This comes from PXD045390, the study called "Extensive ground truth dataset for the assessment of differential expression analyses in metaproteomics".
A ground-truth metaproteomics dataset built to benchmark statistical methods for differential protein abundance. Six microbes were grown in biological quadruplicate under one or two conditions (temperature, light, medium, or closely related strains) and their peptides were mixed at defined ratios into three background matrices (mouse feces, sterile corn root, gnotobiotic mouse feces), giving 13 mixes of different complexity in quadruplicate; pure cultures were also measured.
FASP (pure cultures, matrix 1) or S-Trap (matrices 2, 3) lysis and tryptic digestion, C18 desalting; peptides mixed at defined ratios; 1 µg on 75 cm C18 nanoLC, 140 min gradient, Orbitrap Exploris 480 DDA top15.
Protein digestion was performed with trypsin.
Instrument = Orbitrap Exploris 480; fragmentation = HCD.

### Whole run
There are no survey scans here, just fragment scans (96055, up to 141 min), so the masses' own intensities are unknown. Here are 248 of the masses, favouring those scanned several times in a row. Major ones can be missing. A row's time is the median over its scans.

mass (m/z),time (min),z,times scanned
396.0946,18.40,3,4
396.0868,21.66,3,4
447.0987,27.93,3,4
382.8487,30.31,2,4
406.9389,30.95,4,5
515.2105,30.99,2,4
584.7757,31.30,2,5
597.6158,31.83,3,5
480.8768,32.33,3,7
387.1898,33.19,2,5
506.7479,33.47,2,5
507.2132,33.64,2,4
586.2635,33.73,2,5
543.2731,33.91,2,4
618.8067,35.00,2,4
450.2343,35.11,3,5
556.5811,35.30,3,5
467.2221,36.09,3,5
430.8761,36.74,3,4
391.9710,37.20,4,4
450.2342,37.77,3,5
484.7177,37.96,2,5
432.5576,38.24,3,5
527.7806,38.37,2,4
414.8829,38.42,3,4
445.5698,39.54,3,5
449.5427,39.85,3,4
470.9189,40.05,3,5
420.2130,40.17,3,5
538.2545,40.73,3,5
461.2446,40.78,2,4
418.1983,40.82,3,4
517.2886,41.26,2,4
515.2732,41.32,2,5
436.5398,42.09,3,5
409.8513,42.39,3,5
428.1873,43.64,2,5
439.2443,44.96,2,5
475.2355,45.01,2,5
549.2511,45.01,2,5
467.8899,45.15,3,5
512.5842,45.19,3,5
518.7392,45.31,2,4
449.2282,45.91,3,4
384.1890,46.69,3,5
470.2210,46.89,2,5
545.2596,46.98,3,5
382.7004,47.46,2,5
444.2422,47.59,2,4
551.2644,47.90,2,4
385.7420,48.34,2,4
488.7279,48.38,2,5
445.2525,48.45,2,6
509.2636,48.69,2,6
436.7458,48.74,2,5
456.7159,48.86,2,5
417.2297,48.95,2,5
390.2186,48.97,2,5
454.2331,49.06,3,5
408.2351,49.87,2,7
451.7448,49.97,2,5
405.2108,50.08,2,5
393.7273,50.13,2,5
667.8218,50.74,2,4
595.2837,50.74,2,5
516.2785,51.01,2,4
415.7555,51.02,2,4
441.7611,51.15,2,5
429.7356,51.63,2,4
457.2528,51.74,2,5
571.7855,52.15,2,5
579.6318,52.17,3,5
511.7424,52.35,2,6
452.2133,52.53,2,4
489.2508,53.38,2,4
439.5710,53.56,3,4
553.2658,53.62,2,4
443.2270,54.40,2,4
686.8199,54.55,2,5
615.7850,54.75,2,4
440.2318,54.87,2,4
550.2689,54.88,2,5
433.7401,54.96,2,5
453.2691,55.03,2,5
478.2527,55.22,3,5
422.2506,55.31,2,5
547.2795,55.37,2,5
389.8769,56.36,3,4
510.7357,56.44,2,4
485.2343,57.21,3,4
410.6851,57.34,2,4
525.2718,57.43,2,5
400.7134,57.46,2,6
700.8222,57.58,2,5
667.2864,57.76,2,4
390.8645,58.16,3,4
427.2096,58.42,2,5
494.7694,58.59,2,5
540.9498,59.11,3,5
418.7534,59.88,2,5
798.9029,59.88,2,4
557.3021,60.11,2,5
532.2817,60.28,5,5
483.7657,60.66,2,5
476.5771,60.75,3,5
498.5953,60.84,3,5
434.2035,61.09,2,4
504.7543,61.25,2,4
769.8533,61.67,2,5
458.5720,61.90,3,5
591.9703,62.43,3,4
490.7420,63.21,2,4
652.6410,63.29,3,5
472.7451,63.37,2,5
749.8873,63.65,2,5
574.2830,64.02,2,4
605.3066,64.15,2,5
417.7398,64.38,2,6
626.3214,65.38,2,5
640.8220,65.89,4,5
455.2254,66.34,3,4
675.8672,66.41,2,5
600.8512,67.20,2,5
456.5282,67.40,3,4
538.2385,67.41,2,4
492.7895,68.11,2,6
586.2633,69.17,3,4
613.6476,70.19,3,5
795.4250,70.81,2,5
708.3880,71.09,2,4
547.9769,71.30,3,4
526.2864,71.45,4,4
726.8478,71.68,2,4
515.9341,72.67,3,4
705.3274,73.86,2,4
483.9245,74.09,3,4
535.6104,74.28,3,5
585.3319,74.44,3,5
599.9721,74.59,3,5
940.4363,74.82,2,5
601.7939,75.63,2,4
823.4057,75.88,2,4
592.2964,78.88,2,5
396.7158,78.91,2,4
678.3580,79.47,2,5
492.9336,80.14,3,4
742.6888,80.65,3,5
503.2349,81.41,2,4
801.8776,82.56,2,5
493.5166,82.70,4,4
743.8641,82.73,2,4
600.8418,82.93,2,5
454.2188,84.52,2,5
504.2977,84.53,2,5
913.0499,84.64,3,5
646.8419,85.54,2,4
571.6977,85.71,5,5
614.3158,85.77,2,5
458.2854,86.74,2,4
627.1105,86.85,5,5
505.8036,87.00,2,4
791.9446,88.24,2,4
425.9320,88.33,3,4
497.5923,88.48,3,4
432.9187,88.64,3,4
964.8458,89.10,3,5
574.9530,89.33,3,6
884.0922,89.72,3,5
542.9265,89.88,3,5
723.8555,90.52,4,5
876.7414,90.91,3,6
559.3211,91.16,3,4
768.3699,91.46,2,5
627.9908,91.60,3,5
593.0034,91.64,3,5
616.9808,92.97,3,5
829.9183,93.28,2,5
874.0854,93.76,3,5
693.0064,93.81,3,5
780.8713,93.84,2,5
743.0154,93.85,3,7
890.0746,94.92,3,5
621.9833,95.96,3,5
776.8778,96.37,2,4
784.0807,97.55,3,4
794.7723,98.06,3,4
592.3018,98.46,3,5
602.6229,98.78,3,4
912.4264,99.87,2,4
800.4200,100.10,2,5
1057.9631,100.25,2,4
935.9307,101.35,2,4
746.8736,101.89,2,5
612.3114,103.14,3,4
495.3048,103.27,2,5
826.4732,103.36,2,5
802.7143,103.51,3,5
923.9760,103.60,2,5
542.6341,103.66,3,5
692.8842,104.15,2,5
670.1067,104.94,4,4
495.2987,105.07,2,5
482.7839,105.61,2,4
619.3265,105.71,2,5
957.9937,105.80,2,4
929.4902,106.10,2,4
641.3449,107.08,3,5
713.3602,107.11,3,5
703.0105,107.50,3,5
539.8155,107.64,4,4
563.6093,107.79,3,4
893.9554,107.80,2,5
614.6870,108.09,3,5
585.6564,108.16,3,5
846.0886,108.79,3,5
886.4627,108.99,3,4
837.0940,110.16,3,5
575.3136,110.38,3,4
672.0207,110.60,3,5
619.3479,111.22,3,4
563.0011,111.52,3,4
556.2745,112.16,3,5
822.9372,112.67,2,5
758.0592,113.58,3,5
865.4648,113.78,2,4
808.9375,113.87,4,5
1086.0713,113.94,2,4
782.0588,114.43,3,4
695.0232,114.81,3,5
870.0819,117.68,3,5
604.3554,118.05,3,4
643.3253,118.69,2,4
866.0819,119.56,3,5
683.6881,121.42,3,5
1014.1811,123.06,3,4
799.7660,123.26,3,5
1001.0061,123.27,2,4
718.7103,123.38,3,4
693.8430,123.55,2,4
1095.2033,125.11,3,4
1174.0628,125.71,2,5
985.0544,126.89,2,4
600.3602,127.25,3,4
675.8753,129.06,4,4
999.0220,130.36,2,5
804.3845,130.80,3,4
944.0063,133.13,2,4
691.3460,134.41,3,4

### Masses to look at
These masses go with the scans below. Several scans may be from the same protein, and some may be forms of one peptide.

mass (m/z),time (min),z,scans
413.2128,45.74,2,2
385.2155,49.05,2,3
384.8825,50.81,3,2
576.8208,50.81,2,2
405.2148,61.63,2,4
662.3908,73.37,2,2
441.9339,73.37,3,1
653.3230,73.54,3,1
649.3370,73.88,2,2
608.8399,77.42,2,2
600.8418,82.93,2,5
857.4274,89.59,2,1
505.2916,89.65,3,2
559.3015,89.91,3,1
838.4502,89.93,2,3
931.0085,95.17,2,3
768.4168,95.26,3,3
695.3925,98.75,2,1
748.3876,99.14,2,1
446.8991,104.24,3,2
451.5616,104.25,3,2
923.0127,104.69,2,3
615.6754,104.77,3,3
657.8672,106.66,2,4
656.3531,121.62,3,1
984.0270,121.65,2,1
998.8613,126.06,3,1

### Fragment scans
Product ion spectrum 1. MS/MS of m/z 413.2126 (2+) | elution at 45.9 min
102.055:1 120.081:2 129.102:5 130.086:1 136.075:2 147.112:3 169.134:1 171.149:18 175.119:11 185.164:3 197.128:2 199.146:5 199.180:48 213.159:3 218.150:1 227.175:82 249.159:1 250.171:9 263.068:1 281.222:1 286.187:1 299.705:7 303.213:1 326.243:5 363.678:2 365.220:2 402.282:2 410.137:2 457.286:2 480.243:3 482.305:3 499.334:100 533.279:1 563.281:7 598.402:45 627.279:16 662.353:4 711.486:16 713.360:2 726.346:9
Proposed peptide: VVM(ox)DFAK [0.90]
Fragment matches:
  147.11 y1+
  218.15 y2+
  365.22 y3+
  480.24 y4+
  627.28 y5+
  726.35 y6+
  363.68 y6++
  199.15 b2+
  129.10 y1-H2O+
  130.09 y1-NH3+
  563.28 y5-CH4SO+
  662.35 y6-CH4SO+
  171.15 a2+
  120.08 Imm-F

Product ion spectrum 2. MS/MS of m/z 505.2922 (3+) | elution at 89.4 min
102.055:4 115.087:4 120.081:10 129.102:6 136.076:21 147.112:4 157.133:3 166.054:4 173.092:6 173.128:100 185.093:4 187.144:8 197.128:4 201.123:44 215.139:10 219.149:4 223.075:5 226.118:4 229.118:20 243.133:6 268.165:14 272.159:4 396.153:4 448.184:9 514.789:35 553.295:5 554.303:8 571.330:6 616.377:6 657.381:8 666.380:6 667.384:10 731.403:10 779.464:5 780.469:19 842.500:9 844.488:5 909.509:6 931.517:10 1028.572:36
Proposed peptide: SLATLPSLDELRAK [0.99]
Fragment matches:
  147.11 y1+
  616.38 y5+
  731.40 y6+
  844.49 y7+
  931.52 y8+
  1028.57 y9+
  514.79 y9++
  571.33 y10++
  201.12 b2+
  272.16 b3+
  129.10 y1-H2O+
  173.13 a2+
  173.09 internal AT
  185.09 internal PS
  187.14 internal TL-CO
  197.13 internal TL-H2O
  215.14 internal TL
  229.12 internal LD
  243.13 internal EL
  102.06 Imm-E

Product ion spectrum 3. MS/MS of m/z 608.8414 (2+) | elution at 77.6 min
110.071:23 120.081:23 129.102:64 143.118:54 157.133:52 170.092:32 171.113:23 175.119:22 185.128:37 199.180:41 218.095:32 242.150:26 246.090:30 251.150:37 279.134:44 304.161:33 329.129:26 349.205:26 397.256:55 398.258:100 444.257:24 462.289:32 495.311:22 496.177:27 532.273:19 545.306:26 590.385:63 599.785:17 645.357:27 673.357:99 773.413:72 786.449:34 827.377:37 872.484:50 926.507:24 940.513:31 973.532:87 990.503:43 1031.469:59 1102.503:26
Proposed peptide: LLGM(ox)IQTPATR [0.99]
Fragment matches:
  175.12 y1+
  444.26 y4+
  545.31 y5+
  673.36 y6+
  786.45 y7+
  990.50 y9+
  773.41 b7+
  926.51 y9-CH4SO+
  199.18 a2+
Likely interfering peptide: NMTVQILDER, charge 2, m/z 609.81; its peaks: b2+ 246.09, y2+ 304.16, y4+ 532.27, y5+ 645.36, y7+ 872.48, y8+ 973.53

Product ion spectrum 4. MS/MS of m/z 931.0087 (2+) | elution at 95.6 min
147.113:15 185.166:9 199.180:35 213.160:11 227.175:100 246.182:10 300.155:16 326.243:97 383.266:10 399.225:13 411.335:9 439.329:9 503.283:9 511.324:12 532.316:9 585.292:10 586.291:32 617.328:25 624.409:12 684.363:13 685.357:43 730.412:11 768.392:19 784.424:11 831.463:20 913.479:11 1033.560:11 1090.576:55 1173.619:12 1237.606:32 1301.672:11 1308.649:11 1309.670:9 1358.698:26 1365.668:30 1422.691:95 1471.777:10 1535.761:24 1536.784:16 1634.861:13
Proposed peptide: IIVLGGAM(ox)GTTTLNADAVK [0.99]
Fragment matches:
  147.11 y1+
  246.18 y2+
  503.28 y5+
  617.33 y6+
  730.41 y7+
  831.46 y8+
  1033.56 y10+
  1090.58 y11+
  1237.61 y12+
  1308.65 y13+
  1365.67 y14+
  1422.69 y15+
  1535.76 y16+
  768.39 y16++
  1634.86 y17+
  227.18 b2+
  326.24 b3+
  439.33 b4+
  624.41 b7+
  1173.62 y12-CH4SO+
  1301.67 y14-CH4SO+
  1358.70 y15-CH4SO+
  1471.78 y16-CH4SO+
  199.18 a2+
  411.34 a4+
  185.17 internal IV-CO
  213.16 internal IV
  383.27 internal IVLG

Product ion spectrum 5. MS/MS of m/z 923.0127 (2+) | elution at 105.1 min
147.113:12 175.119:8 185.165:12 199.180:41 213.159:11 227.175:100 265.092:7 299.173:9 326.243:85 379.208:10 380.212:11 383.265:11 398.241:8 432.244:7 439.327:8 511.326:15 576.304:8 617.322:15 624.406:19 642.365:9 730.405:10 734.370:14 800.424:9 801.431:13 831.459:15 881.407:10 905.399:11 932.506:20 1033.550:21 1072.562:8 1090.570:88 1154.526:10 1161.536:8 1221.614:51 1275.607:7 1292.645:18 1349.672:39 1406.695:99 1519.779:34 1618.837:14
Against scan 4, the neutral mass is about 15.99 Da lighter. Recurring here: that scan's b4+, b7+, y1+, y6+, y7+, y8+, y10+ and y11+. Shifted by that mass: scan 4's y12+ to 1221.61, y13+ to 1292.65, y14+ to 1349.67, y15+ to 1406.70, y16+ to 1519.78.
Proposed peptide: IIVLGGAMGTTTLNADAVK [0.99]
Fragment matches:
  147.11 y1+
  432.24 y4+
  617.32 y6+
  730.41 y7+
  831.46 y8+
  932.51 y9+
  1033.55 y10+
  1090.57 y11+
  1221.61 y12+
  1292.65 y13+
  1349.67 y14+
  1406.70 y15+
  1519.78 y16+
  1618.84 y17+
  227.18 b2+
  326.24 b3+
  439.33 b4+
  624.41 b7+
  1072.56 y11-H2O+
  199.18 a2+
  185.17 internal IV-CO
  213.16 internal IV
  299.17 internal LNA
  383.27 internal IVLG

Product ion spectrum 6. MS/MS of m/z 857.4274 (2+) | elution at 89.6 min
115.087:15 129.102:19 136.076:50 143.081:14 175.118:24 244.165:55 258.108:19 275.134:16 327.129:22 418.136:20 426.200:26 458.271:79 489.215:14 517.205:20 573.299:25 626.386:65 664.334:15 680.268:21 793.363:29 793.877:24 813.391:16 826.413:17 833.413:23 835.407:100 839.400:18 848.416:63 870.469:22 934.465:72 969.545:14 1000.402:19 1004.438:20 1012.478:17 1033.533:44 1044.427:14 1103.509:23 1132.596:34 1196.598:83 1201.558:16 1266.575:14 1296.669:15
Proposed peptide: unidentified

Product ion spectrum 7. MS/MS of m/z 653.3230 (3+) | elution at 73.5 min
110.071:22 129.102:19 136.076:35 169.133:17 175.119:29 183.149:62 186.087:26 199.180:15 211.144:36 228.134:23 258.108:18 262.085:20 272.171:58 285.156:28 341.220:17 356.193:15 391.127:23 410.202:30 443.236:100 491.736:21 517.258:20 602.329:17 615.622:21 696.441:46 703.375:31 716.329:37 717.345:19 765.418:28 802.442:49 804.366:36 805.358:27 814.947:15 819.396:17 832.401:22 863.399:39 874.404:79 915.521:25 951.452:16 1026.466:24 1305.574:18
Proposed peptide: IPPSIETGHYFGTDPNGR [0.90]
Fragment matches:
  175.12 y1+
  443.24 y4+
  716.33 y7+
  863.40 y8+
  1026.47 y9+
  874.40 y16++
  615.62 y17+++
  211.14 b2+
  183.15 a2+
  110.07 Imm-H
  136.08 Imm-Y
Likely interfering peptide: M(ox)NEIVTQIADR, charge 2, m/z 653.32; its peaks: b2+ 262.09, b3+ 391.13, y5+ 602.33, y6+ 703.38, y7+ 802.44, y8+ 915.52

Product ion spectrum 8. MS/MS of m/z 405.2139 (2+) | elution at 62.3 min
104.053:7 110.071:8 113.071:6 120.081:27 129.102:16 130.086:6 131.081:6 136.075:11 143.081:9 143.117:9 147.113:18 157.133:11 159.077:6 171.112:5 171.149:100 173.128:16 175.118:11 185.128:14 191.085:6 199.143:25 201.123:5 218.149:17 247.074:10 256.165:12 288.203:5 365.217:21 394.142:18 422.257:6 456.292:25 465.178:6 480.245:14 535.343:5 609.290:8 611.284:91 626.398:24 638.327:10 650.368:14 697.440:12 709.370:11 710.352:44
Relative to scan 1, the neutral mass is about 16.00 Da lighter. Recurring here: that scan's b2+, y1+, y2+, y3+ and y4+. Shifted by that mass: scan 1's y5+ to 611.28, y6+ to 710.35.
Proposed peptide: VVMDFAK [0.99]
Fragment matches:
  147.11 y1+
  218.15 y2+
  365.22 y3+
  480.25 y4+
  611.28 y5+
  710.35 y6+
  199.14 b2+
  129.10 y1-H2O+
  130.09 y1-NH3+
  201.12 y2-NH3+
  171.15 a2+
  247.07 internal MD
  394.14 internal MDF
  465.18 internal MDFA
  104.05 Imm-M
  120.08 Imm-F

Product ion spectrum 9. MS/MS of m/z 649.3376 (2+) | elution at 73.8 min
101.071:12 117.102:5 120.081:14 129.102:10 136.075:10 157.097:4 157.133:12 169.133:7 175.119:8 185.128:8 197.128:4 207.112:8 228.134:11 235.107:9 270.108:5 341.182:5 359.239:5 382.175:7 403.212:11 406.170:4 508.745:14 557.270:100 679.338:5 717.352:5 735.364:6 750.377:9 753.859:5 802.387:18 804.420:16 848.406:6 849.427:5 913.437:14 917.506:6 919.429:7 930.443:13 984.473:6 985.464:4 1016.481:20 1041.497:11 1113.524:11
Proposed peptide: ALPPAMQDDLAR [0.90]
Fragment matches:
  175.12 y1+
  359.24 y3+
  717.35 y6+
  919.43 y8+
  1016.48 y9+
  508.75 y9++
  557.27 y10++
  185.13 b2+
  157.13 a2+
  101.07 Imm-Q
Likely interfering peptide: DGPVQGNLDPMR, charge 2, m/z 649.81; its peaks: b3+ 270.11, y3+ 403.21, y7+ 802.39, y8+ 930.44

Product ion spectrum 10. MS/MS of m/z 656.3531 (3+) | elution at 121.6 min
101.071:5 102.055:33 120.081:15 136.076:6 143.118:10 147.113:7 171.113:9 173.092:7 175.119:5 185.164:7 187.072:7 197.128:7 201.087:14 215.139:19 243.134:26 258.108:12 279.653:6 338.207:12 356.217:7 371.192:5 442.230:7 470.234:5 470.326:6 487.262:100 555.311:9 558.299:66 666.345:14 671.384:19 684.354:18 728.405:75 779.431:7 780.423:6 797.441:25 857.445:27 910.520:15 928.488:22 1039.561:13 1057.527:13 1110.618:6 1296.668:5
Proposed peptide: ELLAQELLEAEGLAPQSR [0.99]
Fragment matches:
  175.12 y1+
  487.26 y4+
  558.30 y5+
  279.65 y5++
  671.38 y6+
  728.41 y7+
  857.45 y8+
  928.49 y9+
  1057.53 y10+
  243.13 b2+
  356.22 b3+
  555.31 b5+
  684.35 b6+
  797.44 b7+
  910.52 b8+
  1039.56 b9+
  1296.67 b12+
  470.23 y4-NH3+
  338.21 b3-H2O+
  666.35 b6-H2O+
  779.43 b7-H2O+
  102.06 a1+
  215.14 a2+
  143.12 internal GL-CO
  171.11 internal GL
  173.09 internal EA-CO
  187.07 internal EG
  201.09 internal EA
  258.11 internal QE
  371.19 internal QEL
  442.23 internal LAQE
  101.07 Imm-Q

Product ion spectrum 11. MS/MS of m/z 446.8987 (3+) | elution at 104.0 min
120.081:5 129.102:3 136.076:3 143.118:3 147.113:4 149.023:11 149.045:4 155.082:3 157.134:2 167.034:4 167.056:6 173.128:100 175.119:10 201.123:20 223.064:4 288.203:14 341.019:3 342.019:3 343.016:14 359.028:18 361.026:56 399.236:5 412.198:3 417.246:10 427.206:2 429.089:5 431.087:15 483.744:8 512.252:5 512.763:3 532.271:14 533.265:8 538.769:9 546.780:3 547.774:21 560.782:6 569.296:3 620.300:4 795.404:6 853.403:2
Relative to scan 2, this peptide measures about 175.18 Da lighter. Shared peaks include scan 2's b2+. Shifted by that mass, divided by the ion's charge: scan 2's y9+ to 853.40 (y7+ here), y9++ to 427.21 (y7++ here), y10++ to 483.74 (y8++ here).
Proposed peptide: SLATLPSLDELR and an aluminium ion in place of three protons (+23.958 Da), position not fixed by the fragments [0.90]
Fragment matches:
  175.12 y1+
  288.20 y2+
  417.25 y3+
  853.40 y7+
  427.21 y7++
  483.74 y8++
  201.12 b2+
  399.24 y3-H2O+
  560.78 y10-H2O++
  173.13 a2+

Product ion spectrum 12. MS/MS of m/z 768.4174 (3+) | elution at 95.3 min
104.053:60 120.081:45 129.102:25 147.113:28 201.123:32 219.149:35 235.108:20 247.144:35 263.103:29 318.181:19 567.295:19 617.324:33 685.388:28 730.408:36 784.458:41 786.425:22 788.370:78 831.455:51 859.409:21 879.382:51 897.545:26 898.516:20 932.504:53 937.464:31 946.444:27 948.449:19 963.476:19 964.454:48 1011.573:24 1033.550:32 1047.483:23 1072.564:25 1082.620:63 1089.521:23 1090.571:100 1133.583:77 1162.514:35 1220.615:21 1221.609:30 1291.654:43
Compared with scan 5, the neutral mass is about 458.22 Da heavier. Recurring here: that scan's y1+, y6+, y7+, y8+, y9+, y10+, y11+ and y12+. Moved by the same mass: that scan's b2+ to 685.39 (b6+ here), b3+ to 784.46 (b7+ here), b4+ to 897.55 (b8+ here), b7+ to 1082.62 (b11+ here).
Proposed peptide: TNDKIIVLGGAMGTTTLNADAVK [0.99]
Fragment matches:
  147.11 y1+
  617.32 y6+
  730.41 y7+
  831.46 y8+
  932.50 y9+
  1033.55 y10+
  1090.57 y11+
  1221.61 y12+
  685.39 b6+
  784.46 b7+
  897.55 b8+
  1011.57 b10+
  1082.62 b11+
  129.10 y1-H2O+
  1072.56 y11-H2O+
  104.05 Imm-M
Likely interfering peptide: DFLDTSAPLQDC(cam)R, charge 2, m/z 769.35; its peaks: b2+ 263.10, y6+ 788.37, y7+ 859.41, y8+ 946.44, y9+ 1047.48, y10+ 1162.51

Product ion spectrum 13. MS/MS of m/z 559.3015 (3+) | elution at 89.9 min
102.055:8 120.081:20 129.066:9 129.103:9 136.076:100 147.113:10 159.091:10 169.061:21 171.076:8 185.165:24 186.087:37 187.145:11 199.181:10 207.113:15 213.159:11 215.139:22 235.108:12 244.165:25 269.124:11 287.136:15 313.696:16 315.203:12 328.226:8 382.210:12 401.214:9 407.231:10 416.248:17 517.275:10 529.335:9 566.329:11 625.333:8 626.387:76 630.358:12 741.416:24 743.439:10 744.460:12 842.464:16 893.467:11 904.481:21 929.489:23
Proposed peptide: GQTLIAYSTDPITAPK [0.99]
Fragment matches:
  147.11 y1+
  244.17 y2+
  315.20 y3+
  416.25 y4+
  529.34 y5+
  626.39 y6+
  313.70 y6++
  741.42 y7+
  842.46 y8+
  929.49 y9+
  186.09 b2+
  287.14 b3+
  129.10 y1-H2O+
  169.06 b2-NH3+
  269.12 b3-H2O+
  382.21 b4-H2O+
  566.33 b6-H2O+
  187.15 internal TL-CO
  207.11 internal AY-CO
  215.14 internal TL
  235.11 internal AY
  328.23 internal TLI
  136.08 Imm-Y

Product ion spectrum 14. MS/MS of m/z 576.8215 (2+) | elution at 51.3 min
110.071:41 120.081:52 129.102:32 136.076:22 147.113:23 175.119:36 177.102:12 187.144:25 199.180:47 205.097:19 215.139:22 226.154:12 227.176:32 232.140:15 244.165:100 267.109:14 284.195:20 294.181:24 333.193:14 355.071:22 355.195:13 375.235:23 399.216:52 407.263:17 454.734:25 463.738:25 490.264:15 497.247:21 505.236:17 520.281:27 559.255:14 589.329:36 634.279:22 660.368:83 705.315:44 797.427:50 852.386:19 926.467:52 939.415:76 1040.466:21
Proposed peptide: LLEHAVDTVR [0.99]
Fragment matches:
  175.12 y1+
  375.24 y3+
  490.26 y4+
  589.33 y5+
  660.37 y6+
  797.43 y7+
  399.22 y7++
  926.47 y8+
  463.74 y8++
  520.28 y9++
  227.18 b2+
  454.73 y8-H2O++
  199.18 a2+
  267.11 internal EH
  110.07 Imm-H

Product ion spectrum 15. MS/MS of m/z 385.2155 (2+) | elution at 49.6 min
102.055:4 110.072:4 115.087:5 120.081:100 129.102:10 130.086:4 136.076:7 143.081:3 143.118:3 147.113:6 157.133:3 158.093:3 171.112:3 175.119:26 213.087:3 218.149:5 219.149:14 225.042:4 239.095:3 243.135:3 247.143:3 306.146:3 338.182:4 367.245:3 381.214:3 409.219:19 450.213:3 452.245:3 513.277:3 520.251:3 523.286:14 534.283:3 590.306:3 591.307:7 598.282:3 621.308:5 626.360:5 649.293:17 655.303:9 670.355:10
Proposed peptide: VFAAYAK [0.99]
Fragment matches:
  147.11 y1+
  218.15 y2+
  381.21 y3+
  452.25 y4+
  523.29 y5+
  670.36 y6+
  247.14 b2+
  129.10 y1-H2O+
  130.09 y1-NH3+
  219.15 a2+
  115.09 internal AA-CO
  143.08 internal AA
  306.15 internal AAY
  120.08 Imm-F
  136.08 Imm-Y

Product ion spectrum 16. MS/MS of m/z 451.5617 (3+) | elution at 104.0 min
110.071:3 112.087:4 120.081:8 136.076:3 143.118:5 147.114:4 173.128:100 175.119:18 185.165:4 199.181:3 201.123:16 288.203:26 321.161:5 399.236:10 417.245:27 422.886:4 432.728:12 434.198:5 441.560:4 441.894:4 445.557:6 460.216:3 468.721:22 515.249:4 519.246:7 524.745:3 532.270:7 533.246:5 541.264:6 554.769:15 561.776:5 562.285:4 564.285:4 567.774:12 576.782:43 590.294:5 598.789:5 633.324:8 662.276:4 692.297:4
Against scan 11, the neutral mass is about 13.99 Da heavier. Recurring here: that scan's b2+, y1+, y2+ and y3+. Moved by the same mass, divided by the ion's charge: that scan's y7++ to 434.20.
Proposed peptide: SLATLPSLDELR and a calcium ion in place of two protons (+37.947 Da), position not fixed by the fragments [0.90]
Fragment matches:
  175.12 y1+
  288.20 y2+
  417.25 y3+
  434.20 y7++
  541.26 y9++
  576.78 y10++
  633.32 y11++
  201.12 b2+
  399.24 y3-H2O+
  567.77 y10-H2O++
  173.13 a2+
  445.56 precursor-H2O+++
  112.09 Imm-R-NH3

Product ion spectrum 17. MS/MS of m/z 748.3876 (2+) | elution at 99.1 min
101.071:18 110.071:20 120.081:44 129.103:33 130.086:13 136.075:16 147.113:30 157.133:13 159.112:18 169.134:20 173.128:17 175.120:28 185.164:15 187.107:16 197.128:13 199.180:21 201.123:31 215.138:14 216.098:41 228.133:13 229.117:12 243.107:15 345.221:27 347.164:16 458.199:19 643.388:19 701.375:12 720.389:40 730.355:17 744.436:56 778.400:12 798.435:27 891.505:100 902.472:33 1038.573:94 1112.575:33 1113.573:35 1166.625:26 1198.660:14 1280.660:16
Proposed peptide: TNNQFFTNALGLR [0.99]
Fragment matches:
  175.12 y1+
  345.22 y3+
  643.39 y6+
  744.44 y7+
  891.51 y8+
  1038.57 y9+
  1166.63 y10+
  216.10 b2+
  458.20 b4+
  243.11 internal NQ
  101.07 Imm-Q
  120.08 Imm-F

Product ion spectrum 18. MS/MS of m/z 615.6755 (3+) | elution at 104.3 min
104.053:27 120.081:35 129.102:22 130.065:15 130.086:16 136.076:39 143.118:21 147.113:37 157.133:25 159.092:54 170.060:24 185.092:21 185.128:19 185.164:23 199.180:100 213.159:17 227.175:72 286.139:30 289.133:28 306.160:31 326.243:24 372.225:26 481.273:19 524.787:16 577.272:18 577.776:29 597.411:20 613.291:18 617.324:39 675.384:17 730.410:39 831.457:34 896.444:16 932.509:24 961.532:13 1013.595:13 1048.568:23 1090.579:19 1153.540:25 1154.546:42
Same neutral mass as scan 5, in a different charge state. Shared peaks include scan 5's b2+, b3+, y1+, y6+, y7+, y8+, y9+ and y11+.
Proposed peptide: IIVLGGAMGTTTLNADAVK [0.90]
Fragment matches:
  147.11 y1+
  617.32 y6+
  730.41 y7+
  831.46 y8+
  932.51 y9+
  1090.58 y11+
  227.18 b2+
  326.24 b3+
  129.10 y1-H2O+
  130.09 y1-NH3+
  199.18 a2+
  286.14 internal DAV
  104.05 Imm-M

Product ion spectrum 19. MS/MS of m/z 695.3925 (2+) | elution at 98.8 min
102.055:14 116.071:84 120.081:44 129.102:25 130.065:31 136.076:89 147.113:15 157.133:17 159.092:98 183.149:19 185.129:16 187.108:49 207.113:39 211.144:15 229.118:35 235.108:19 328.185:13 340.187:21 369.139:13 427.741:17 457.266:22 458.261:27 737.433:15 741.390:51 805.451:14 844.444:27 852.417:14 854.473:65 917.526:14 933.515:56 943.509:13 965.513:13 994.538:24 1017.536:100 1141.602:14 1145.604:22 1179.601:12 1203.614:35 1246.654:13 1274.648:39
Proposed peptide: ALLEQHLQPLEV [0.90]
Fragment matches:
  457.27 y4+
  185.13 b2+
  805.45 b7+
  933.52 b8+
  229.12 y2-H2O+
  458.26 b8-H2O++
  157.13 a2+
  102.06 Imm-E

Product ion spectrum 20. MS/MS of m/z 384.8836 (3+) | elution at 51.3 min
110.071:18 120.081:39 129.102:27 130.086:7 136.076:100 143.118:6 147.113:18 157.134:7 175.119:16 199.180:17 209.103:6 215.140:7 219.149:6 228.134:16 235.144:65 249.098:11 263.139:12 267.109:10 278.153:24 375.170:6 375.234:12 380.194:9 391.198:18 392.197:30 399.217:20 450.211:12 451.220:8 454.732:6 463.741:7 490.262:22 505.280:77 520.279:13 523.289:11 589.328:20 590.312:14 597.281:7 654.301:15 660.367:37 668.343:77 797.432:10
The same neutral mass as scan 14, in a different charge state and at about the same time. Recurring here: that scan's y3+, y4+, y5+, y6+, y7+, y7++, y8++ and y9++.
Proposed peptide: LLEHAVDTVR [0.99]
Fragment matches:
  175.12 y1+
  375.23 y3+
  490.26 y4+
  589.33 y5+
  660.37 y6+
  797.43 y7+
  399.22 y7++
  463.74 y8++
  520.28 y9++
  454.73 y8-H2O++
  199.18 a2+
  380.19 internal LEH
  110.07 Imm-H

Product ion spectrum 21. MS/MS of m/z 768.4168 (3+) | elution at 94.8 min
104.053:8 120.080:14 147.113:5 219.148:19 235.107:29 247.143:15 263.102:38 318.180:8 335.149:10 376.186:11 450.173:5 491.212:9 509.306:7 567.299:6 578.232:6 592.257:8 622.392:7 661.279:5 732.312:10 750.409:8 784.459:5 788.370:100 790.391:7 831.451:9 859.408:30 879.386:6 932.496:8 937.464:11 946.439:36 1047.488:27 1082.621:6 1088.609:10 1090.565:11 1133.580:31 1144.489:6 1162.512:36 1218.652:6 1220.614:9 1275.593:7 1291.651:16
Same precursor as scan 12 and at about the same time. Recurring here: that scan's b7+, b11+, y1+, y8+, y9+ and y11+.
Proposed peptide: TNDKIIVLGGAMGTTTLNADAVK [0.90]
Fragment matches:
  147.11 y1+
  831.45 y8+
  932.50 y9+
  1090.57 y11+
  784.46 b7+
  1082.62 b11+
  104.05 Imm-M
Likely interfering peptide: DFLDTSAPLQDC(cam)R, charge 2, m/z 769.35; its peaks: b2+ 263.10, y2+ 335.15, b3+ 376.19, y3+ 450.17, b4+ 491.21, y4+ 578.23, b5+ 592.26, y6+ 788.37, y7+ 859.41, y8+ 946.44, y9+ 1047.49, y10+ 1162.51, y11+ 1275.59

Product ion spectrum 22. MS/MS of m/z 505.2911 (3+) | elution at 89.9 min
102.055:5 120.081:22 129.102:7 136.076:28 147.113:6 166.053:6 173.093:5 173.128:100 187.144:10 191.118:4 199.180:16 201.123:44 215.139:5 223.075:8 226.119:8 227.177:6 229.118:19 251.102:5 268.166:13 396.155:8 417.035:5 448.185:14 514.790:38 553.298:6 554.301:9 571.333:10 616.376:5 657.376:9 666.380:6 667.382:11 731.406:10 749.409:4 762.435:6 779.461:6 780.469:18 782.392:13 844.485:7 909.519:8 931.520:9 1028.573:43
Same precursor as scan 2 and at about the same time. The peaks in common include that scan's y1+, y5+, y6+, y7+, y8+, y9+, y9++ and y10++.
Proposed peptide: SLATLPSLDELRAK [0.99]
Fragment matches:
  147.11 y1+
  616.38 y5+
  731.41 y6+
  844.49 y7+
  931.52 y8+
  1028.57 y9+
  514.79 y9++
  571.33 y10++
  657.38 y12++
  201.12 b2+
  129.10 y1-H2O+
  173.13 a2+
  173.09 internal AT
  187.14 internal TL-CO
  215.14 internal TL
  229.12 internal LD
  102.06 Imm-E

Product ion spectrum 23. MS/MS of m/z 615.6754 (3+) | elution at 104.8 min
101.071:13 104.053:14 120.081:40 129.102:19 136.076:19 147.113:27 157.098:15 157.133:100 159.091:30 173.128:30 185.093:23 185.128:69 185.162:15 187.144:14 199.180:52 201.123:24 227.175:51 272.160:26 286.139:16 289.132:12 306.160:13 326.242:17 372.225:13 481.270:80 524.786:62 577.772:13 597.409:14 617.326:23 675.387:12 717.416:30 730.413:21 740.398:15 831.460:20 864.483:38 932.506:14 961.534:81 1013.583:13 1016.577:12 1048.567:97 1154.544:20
Same precursor as scan 18 and at about the same time. Recurring here: that scan's b2+, b3+, y1+, y6+, y7+, y8+ and y9+.
Proposed peptide: IIVLGGAMGTTTLNADAVK [0.90]
Fragment matches:
  147.11 y1+
  617.33 y6+
  730.41 y7+
  831.46 y8+
  932.51 y9+
  227.18 b2+
  326.24 b3+
  129.10 y1-H2O+
  199.18 a2+
  104.05 Imm-M

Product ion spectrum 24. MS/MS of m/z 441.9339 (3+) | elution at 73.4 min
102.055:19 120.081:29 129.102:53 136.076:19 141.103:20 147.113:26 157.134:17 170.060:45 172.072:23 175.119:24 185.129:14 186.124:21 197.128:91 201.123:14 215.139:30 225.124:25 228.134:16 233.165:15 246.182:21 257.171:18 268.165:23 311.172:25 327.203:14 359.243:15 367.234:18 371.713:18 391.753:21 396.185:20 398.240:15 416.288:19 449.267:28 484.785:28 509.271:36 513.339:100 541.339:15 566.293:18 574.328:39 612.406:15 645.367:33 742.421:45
Proposed peptide: IAGVVAAPASQLAR [0.90] or ELGNLGKVPGIVK [0.10]
More than one sequence is compatible with the scan.
Fragment matches (best match):
  175.12 y1+
  359.24 y3+
  574.33 y5+
  645.37 y6+
  742.42 y7+
  371.71 y7++
  185.13 b2+
  157.13 a2+

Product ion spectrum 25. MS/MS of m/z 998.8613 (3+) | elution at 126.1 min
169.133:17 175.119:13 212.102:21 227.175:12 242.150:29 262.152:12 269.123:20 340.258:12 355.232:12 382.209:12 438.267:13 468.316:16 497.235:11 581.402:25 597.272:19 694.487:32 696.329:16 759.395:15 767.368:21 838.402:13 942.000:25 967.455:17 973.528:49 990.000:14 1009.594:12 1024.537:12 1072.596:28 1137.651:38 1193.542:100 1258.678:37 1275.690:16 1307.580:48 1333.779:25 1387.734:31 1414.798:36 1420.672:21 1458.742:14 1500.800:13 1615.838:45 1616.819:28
Proposed peptide: LLLQLIGEEQPVIQLNPEEAASFAESR [0.99]
Fragment matches:
  175.12 y1+
  262.15 y2+
  696.33 y6+
  767.37 y7+
  838.40 y8+
  967.46 y9+
  1193.54 y11+
  597.27 y11++
  1307.58 y12+
  1420.67 y13+
  227.18 b2+
  340.26 b3+
  468.32 b4+
  581.40 b5+
  694.49 b6+
  1009.59 b9+
  1137.65 b10+
  1333.78 b12+
  212.10 internal NP
  242.15 internal LQ
  355.23 internal LLQ
  438.27 internal QPVI

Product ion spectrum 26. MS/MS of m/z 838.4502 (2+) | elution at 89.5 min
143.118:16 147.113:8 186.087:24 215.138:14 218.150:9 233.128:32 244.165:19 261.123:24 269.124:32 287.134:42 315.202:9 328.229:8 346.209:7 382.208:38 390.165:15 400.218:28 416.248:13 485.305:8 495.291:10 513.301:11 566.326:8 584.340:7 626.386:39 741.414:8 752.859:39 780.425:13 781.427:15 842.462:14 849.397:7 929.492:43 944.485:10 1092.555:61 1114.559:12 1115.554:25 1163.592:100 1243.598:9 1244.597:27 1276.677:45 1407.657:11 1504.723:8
The same neutral mass as scan 13, at another charge and at about the same time. The peaks in common include scan 13's y1+, y2+, y3+, y4+, y6+, y7+, y8+ and y9+.
Proposed peptide: GQTLIAYSTDPITAPK [0.99]
Fragment matches:
  147.11 y1+
  244.17 y2+
  315.20 y3+
  416.25 y4+
  626.39 y6+
  741.41 y7+
  842.46 y8+
  929.49 y9+
  1092.56 y10+
  1163.59 y11+
  1276.68 y12+
  186.09 b2+
  287.13 b3+
  400.22 b4+
  513.30 b5+
  584.34 b6+
  269.12 b3-H2O+
  382.21 b4-H2O+
  495.29 b5-H2O+
  566.33 b6-H2O+
  485.31 a5+
  215.14 internal TL

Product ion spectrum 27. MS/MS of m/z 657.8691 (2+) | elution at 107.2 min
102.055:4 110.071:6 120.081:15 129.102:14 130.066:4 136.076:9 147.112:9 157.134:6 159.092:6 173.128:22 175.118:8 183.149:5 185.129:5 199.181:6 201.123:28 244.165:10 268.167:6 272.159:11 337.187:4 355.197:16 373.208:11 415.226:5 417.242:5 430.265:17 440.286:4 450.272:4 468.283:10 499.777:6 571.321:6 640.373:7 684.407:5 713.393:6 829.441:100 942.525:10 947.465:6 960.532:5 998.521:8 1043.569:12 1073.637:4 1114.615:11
Relative to scan 11, this peptide measures about 23.95 Da lighter. Shared peaks include scan 11's b2+, y1+ and y3+. Shifted by that mass, divided by the ion's charge: that scan's y7+ to 829.44, y7++ to 415.23.
Proposed peptide: SLATLPSLDELR [0.99]
Fragment matches:
  175.12 y1+
  417.24 y3+
  829.44 y7+
  415.23 y7++
  942.53 y8+
  1043.57 y9+
  1114.62 y10+
  201.12 b2+
  272.16 b3+
  373.21 b4+
  355.20 b4-H2O+
  468.28 b5-H2O+
  173.13 a2+
  244.17 a3+
  157.13 internal LA-CO
  185.13 internal LA
  102.06 Imm-E

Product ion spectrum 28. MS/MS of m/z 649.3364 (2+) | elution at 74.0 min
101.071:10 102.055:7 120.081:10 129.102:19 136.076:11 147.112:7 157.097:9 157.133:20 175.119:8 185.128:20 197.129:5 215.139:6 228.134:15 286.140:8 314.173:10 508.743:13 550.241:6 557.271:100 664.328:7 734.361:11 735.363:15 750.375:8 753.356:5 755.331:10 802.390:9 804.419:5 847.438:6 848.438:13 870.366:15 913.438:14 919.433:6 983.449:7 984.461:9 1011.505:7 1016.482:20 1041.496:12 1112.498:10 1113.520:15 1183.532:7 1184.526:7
Same precursor as scan 9 and at about the same time. The peaks in common include scan 9's b2+, y1+, y8+, y9+, y9++ and y10++.
Proposed peptide: ALPPAMQDDLAR [0.90]
Fragment matches:
  175.12 y1+
  919.43 y8+
  1016.48 y9+
  508.74 y9++
  557.27 y10++
  185.13 b2+
  157.13 a2+
  101.07 Imm-Q

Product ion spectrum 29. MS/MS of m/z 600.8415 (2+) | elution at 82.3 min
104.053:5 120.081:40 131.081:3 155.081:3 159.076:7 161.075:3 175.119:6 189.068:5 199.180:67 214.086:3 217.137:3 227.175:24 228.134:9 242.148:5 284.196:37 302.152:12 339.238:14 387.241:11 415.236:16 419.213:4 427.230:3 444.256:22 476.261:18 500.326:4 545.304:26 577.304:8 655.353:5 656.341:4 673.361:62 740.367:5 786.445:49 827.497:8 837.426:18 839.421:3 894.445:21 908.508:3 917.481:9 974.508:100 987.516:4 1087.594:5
Against scan 3, this peptide measures about 16.00 Da lighter. Recurring here: that scan's y1+, y4+, y5+, y6+ and y7+. Shifted by that mass: scan 3's y9+ to 974.51.
Proposed peptide: LLGMIQTPATR [0.99]
Fragment matches:
  175.12 y1+
  444.26 y4+
  545.30 y5+
  673.36 y6+
  786.45 y7+
  917.48 y8+
  974.51 y9+
  1087.59 y10+
  227.18 b2+
  284.20 b3+
  415.24 b4+
  427.23 y4-NH3+
  655.35 y6-H2O+
  656.34 y6-NH3+
  199.18 a2+
  387.24 a4+
  161.08 internal GM-CO
  189.07 internal GM
  242.15 internal IQ
  302.15 internal LGM
  104.05 Imm-M
Likely interfering peptide: TGFGPYTPGFR, charge 2, m/z 600.30; its peaks: b2+ 159.08, y4+ 476.26, y6+ 740.37, y7+ 837.43, y8+ 894.45

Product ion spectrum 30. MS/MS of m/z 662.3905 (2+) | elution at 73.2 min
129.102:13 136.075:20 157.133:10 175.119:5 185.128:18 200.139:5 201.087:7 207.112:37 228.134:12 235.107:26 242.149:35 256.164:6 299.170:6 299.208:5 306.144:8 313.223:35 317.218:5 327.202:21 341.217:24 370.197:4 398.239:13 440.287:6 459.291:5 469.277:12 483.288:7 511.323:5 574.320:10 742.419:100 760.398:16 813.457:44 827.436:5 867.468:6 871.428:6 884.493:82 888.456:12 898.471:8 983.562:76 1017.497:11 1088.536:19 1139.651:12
Same neutral mass as scan 24, in a different charge state and at about the same time. Shared peaks include scan 24's b2+, y1+ and y7+.
Proposed peptide: IAGVVAAPASQLAR [0.99]
Fragment matches:
  175.12 y1+
  742.42 y7+
  813.46 y8+
  884.49 y9+
  983.56 y10+
  1139.65 y12+
  185.13 b2+
  242.15 b3+
  341.22 b4+
  440.29 b5+
  511.32 b6+
  867.47 y9-NH3+
  157.13 a2+
  313.22 a4+
  228.13 internal AGV
  256.16 internal GVV
  327.20 internal AGVV
Likely interfering peptide: AYAEQWDAAGLK, charge 2, m/z 661.82; its peaks: b2+ 235.11, b3+ 306.14, y3+ 317.22, y5+ 459.29, y6+ 574.32, y7+ 760.40, y8+ 888.46, y9+ 1017.50, y10+ 1088.54

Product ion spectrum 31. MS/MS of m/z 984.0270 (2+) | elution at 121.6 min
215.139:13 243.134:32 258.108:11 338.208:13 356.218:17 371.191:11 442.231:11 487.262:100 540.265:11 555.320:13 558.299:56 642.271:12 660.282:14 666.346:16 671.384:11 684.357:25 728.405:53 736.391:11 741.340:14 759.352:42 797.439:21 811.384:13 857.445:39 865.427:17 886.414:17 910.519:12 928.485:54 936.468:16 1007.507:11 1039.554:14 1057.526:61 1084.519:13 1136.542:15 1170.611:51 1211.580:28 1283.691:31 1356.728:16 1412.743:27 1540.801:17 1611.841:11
Same neutral mass as scan 10, at another charge and at about the same time. Recurring here: that scan's b8+, y4+, y5+, y6+, y7+, y8+, y9+ and y10+.
Proposed peptide: ELLAQELLEAEGLAPQSR [0.99]
Fragment matches:
  487.26 y4+
  558.30 y5+
  671.38 y6+
  728.41 y7+
  857.45 y8+
  928.49 y9+
  1057.53 y10+
  1170.61 y11+
  1283.69 y12+
  1412.74 y13+
  1540.80 y14+
  1611.84 y15+
  243.13 b2+
  356.22 b3+
  684.36 b6+
  797.44 b7+
  910.52 b8+
  338.21 b3-H2O+
  666.35 b6-H2O+
  215.14 a2+
  258.11 internal QE
  371.19 internal QEL
  442.23 internal LAQE

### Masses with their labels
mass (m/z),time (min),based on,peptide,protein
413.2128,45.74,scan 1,VVM(ox)DFAK,rplJ
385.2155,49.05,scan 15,VFAAYAK,rplJ
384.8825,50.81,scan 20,LLEHAVDTVR,Addiction module component (Q1M9Q8)
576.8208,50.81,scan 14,LLEHAVDTVR,Addiction module component (Q1M9Q8)
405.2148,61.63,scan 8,VVMDFAK,rplJ
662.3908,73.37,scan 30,IAGVVAAPASQLAR,rplJ
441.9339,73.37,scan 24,IAGVVAAPASQLAR,rplJ
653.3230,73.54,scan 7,IPPSIETGHYFGTDPNGR,oppC
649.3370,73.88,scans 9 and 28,ALPPAMQDDLAR,Addiction module component (Q1M9Q8)
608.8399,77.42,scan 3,LLGM(ox)IQTPATR,rplJ
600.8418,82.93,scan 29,LLGMIQTPATR,rplJ
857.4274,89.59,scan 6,unknown,-
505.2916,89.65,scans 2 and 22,SLATLPSLDELRAK,rplJ
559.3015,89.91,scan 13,GQTLIAYSTDPITAPK,rplJ
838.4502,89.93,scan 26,GQTLIAYSTDPITAPK,rplJ
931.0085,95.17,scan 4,IIVLGGAM(ox)GTTTLNADAVK,rplJ
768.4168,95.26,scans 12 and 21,TNDKIIVLGGAMGTTTLNADAVK,rplJ
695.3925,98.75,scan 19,ALLEQHLQPLEV,VOC domain-containing protein (Q1MD18)
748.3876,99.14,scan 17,TNNQFFTNALGLR,VOC domain-containing protein (Q1MD18)
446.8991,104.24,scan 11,SLATLPSLDELR with an aluminium ion in place of three protons (+23.958 Da); the site is not settled,rplJ
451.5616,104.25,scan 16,SLATLPSLDELR with a calcium ion in place of two protons (+37.947 Da) (unlocalised),rplJ
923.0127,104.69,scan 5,IIVLGGAMGTTTLNADAVK,rplJ
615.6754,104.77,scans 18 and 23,IIVLGGAMGTTTLNADAVK,rplJ
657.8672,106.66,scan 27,SLATLPSLDELR,rplJ
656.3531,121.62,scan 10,ELLAQELLEAEGLAPQSR,oppC
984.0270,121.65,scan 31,ELLAQELLEAEGLAPQSR,oppC
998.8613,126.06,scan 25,LLLQLIGEEQPVIQLNPEEAASFAESR,Addiction module component (Q1M9Q8)

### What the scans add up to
- Scans 1, 2, 3, 4, 5, 8, 11, 12, 13, 15, 16, 18, 21, 22, 23, 24, 26, 27, 29 and 30: 9 peptides of Large ribosomal subunit protein uL10 (rplJ, Q1MIF1, Rhizobium johnstonii). These scans cover residues 76-167 of its 172 residues.
- Scans 7, 10 and 31: 2 peptides of Oligopeptide transport system permease protein OppC (oppC, Q1MDE4, Rhizobium johnstonii). These scans cover residues 9-26 and 77-94 of its 305 residues.
- Scans 9, 14, 20, 25 and 28: 3 peptides of Addiction module component (pRL70124, Q1M9Q8, Rhizobium johnstonii). These scans cover residues 4-52 of its 75 residues.
- Scans 17 and 19: 2 peptides of VOC domain-containing protein (RL3672, Q1MD18, Rhizobium johnstonii). These scans cover residues 20-32 and 299-310 of its 310 residues.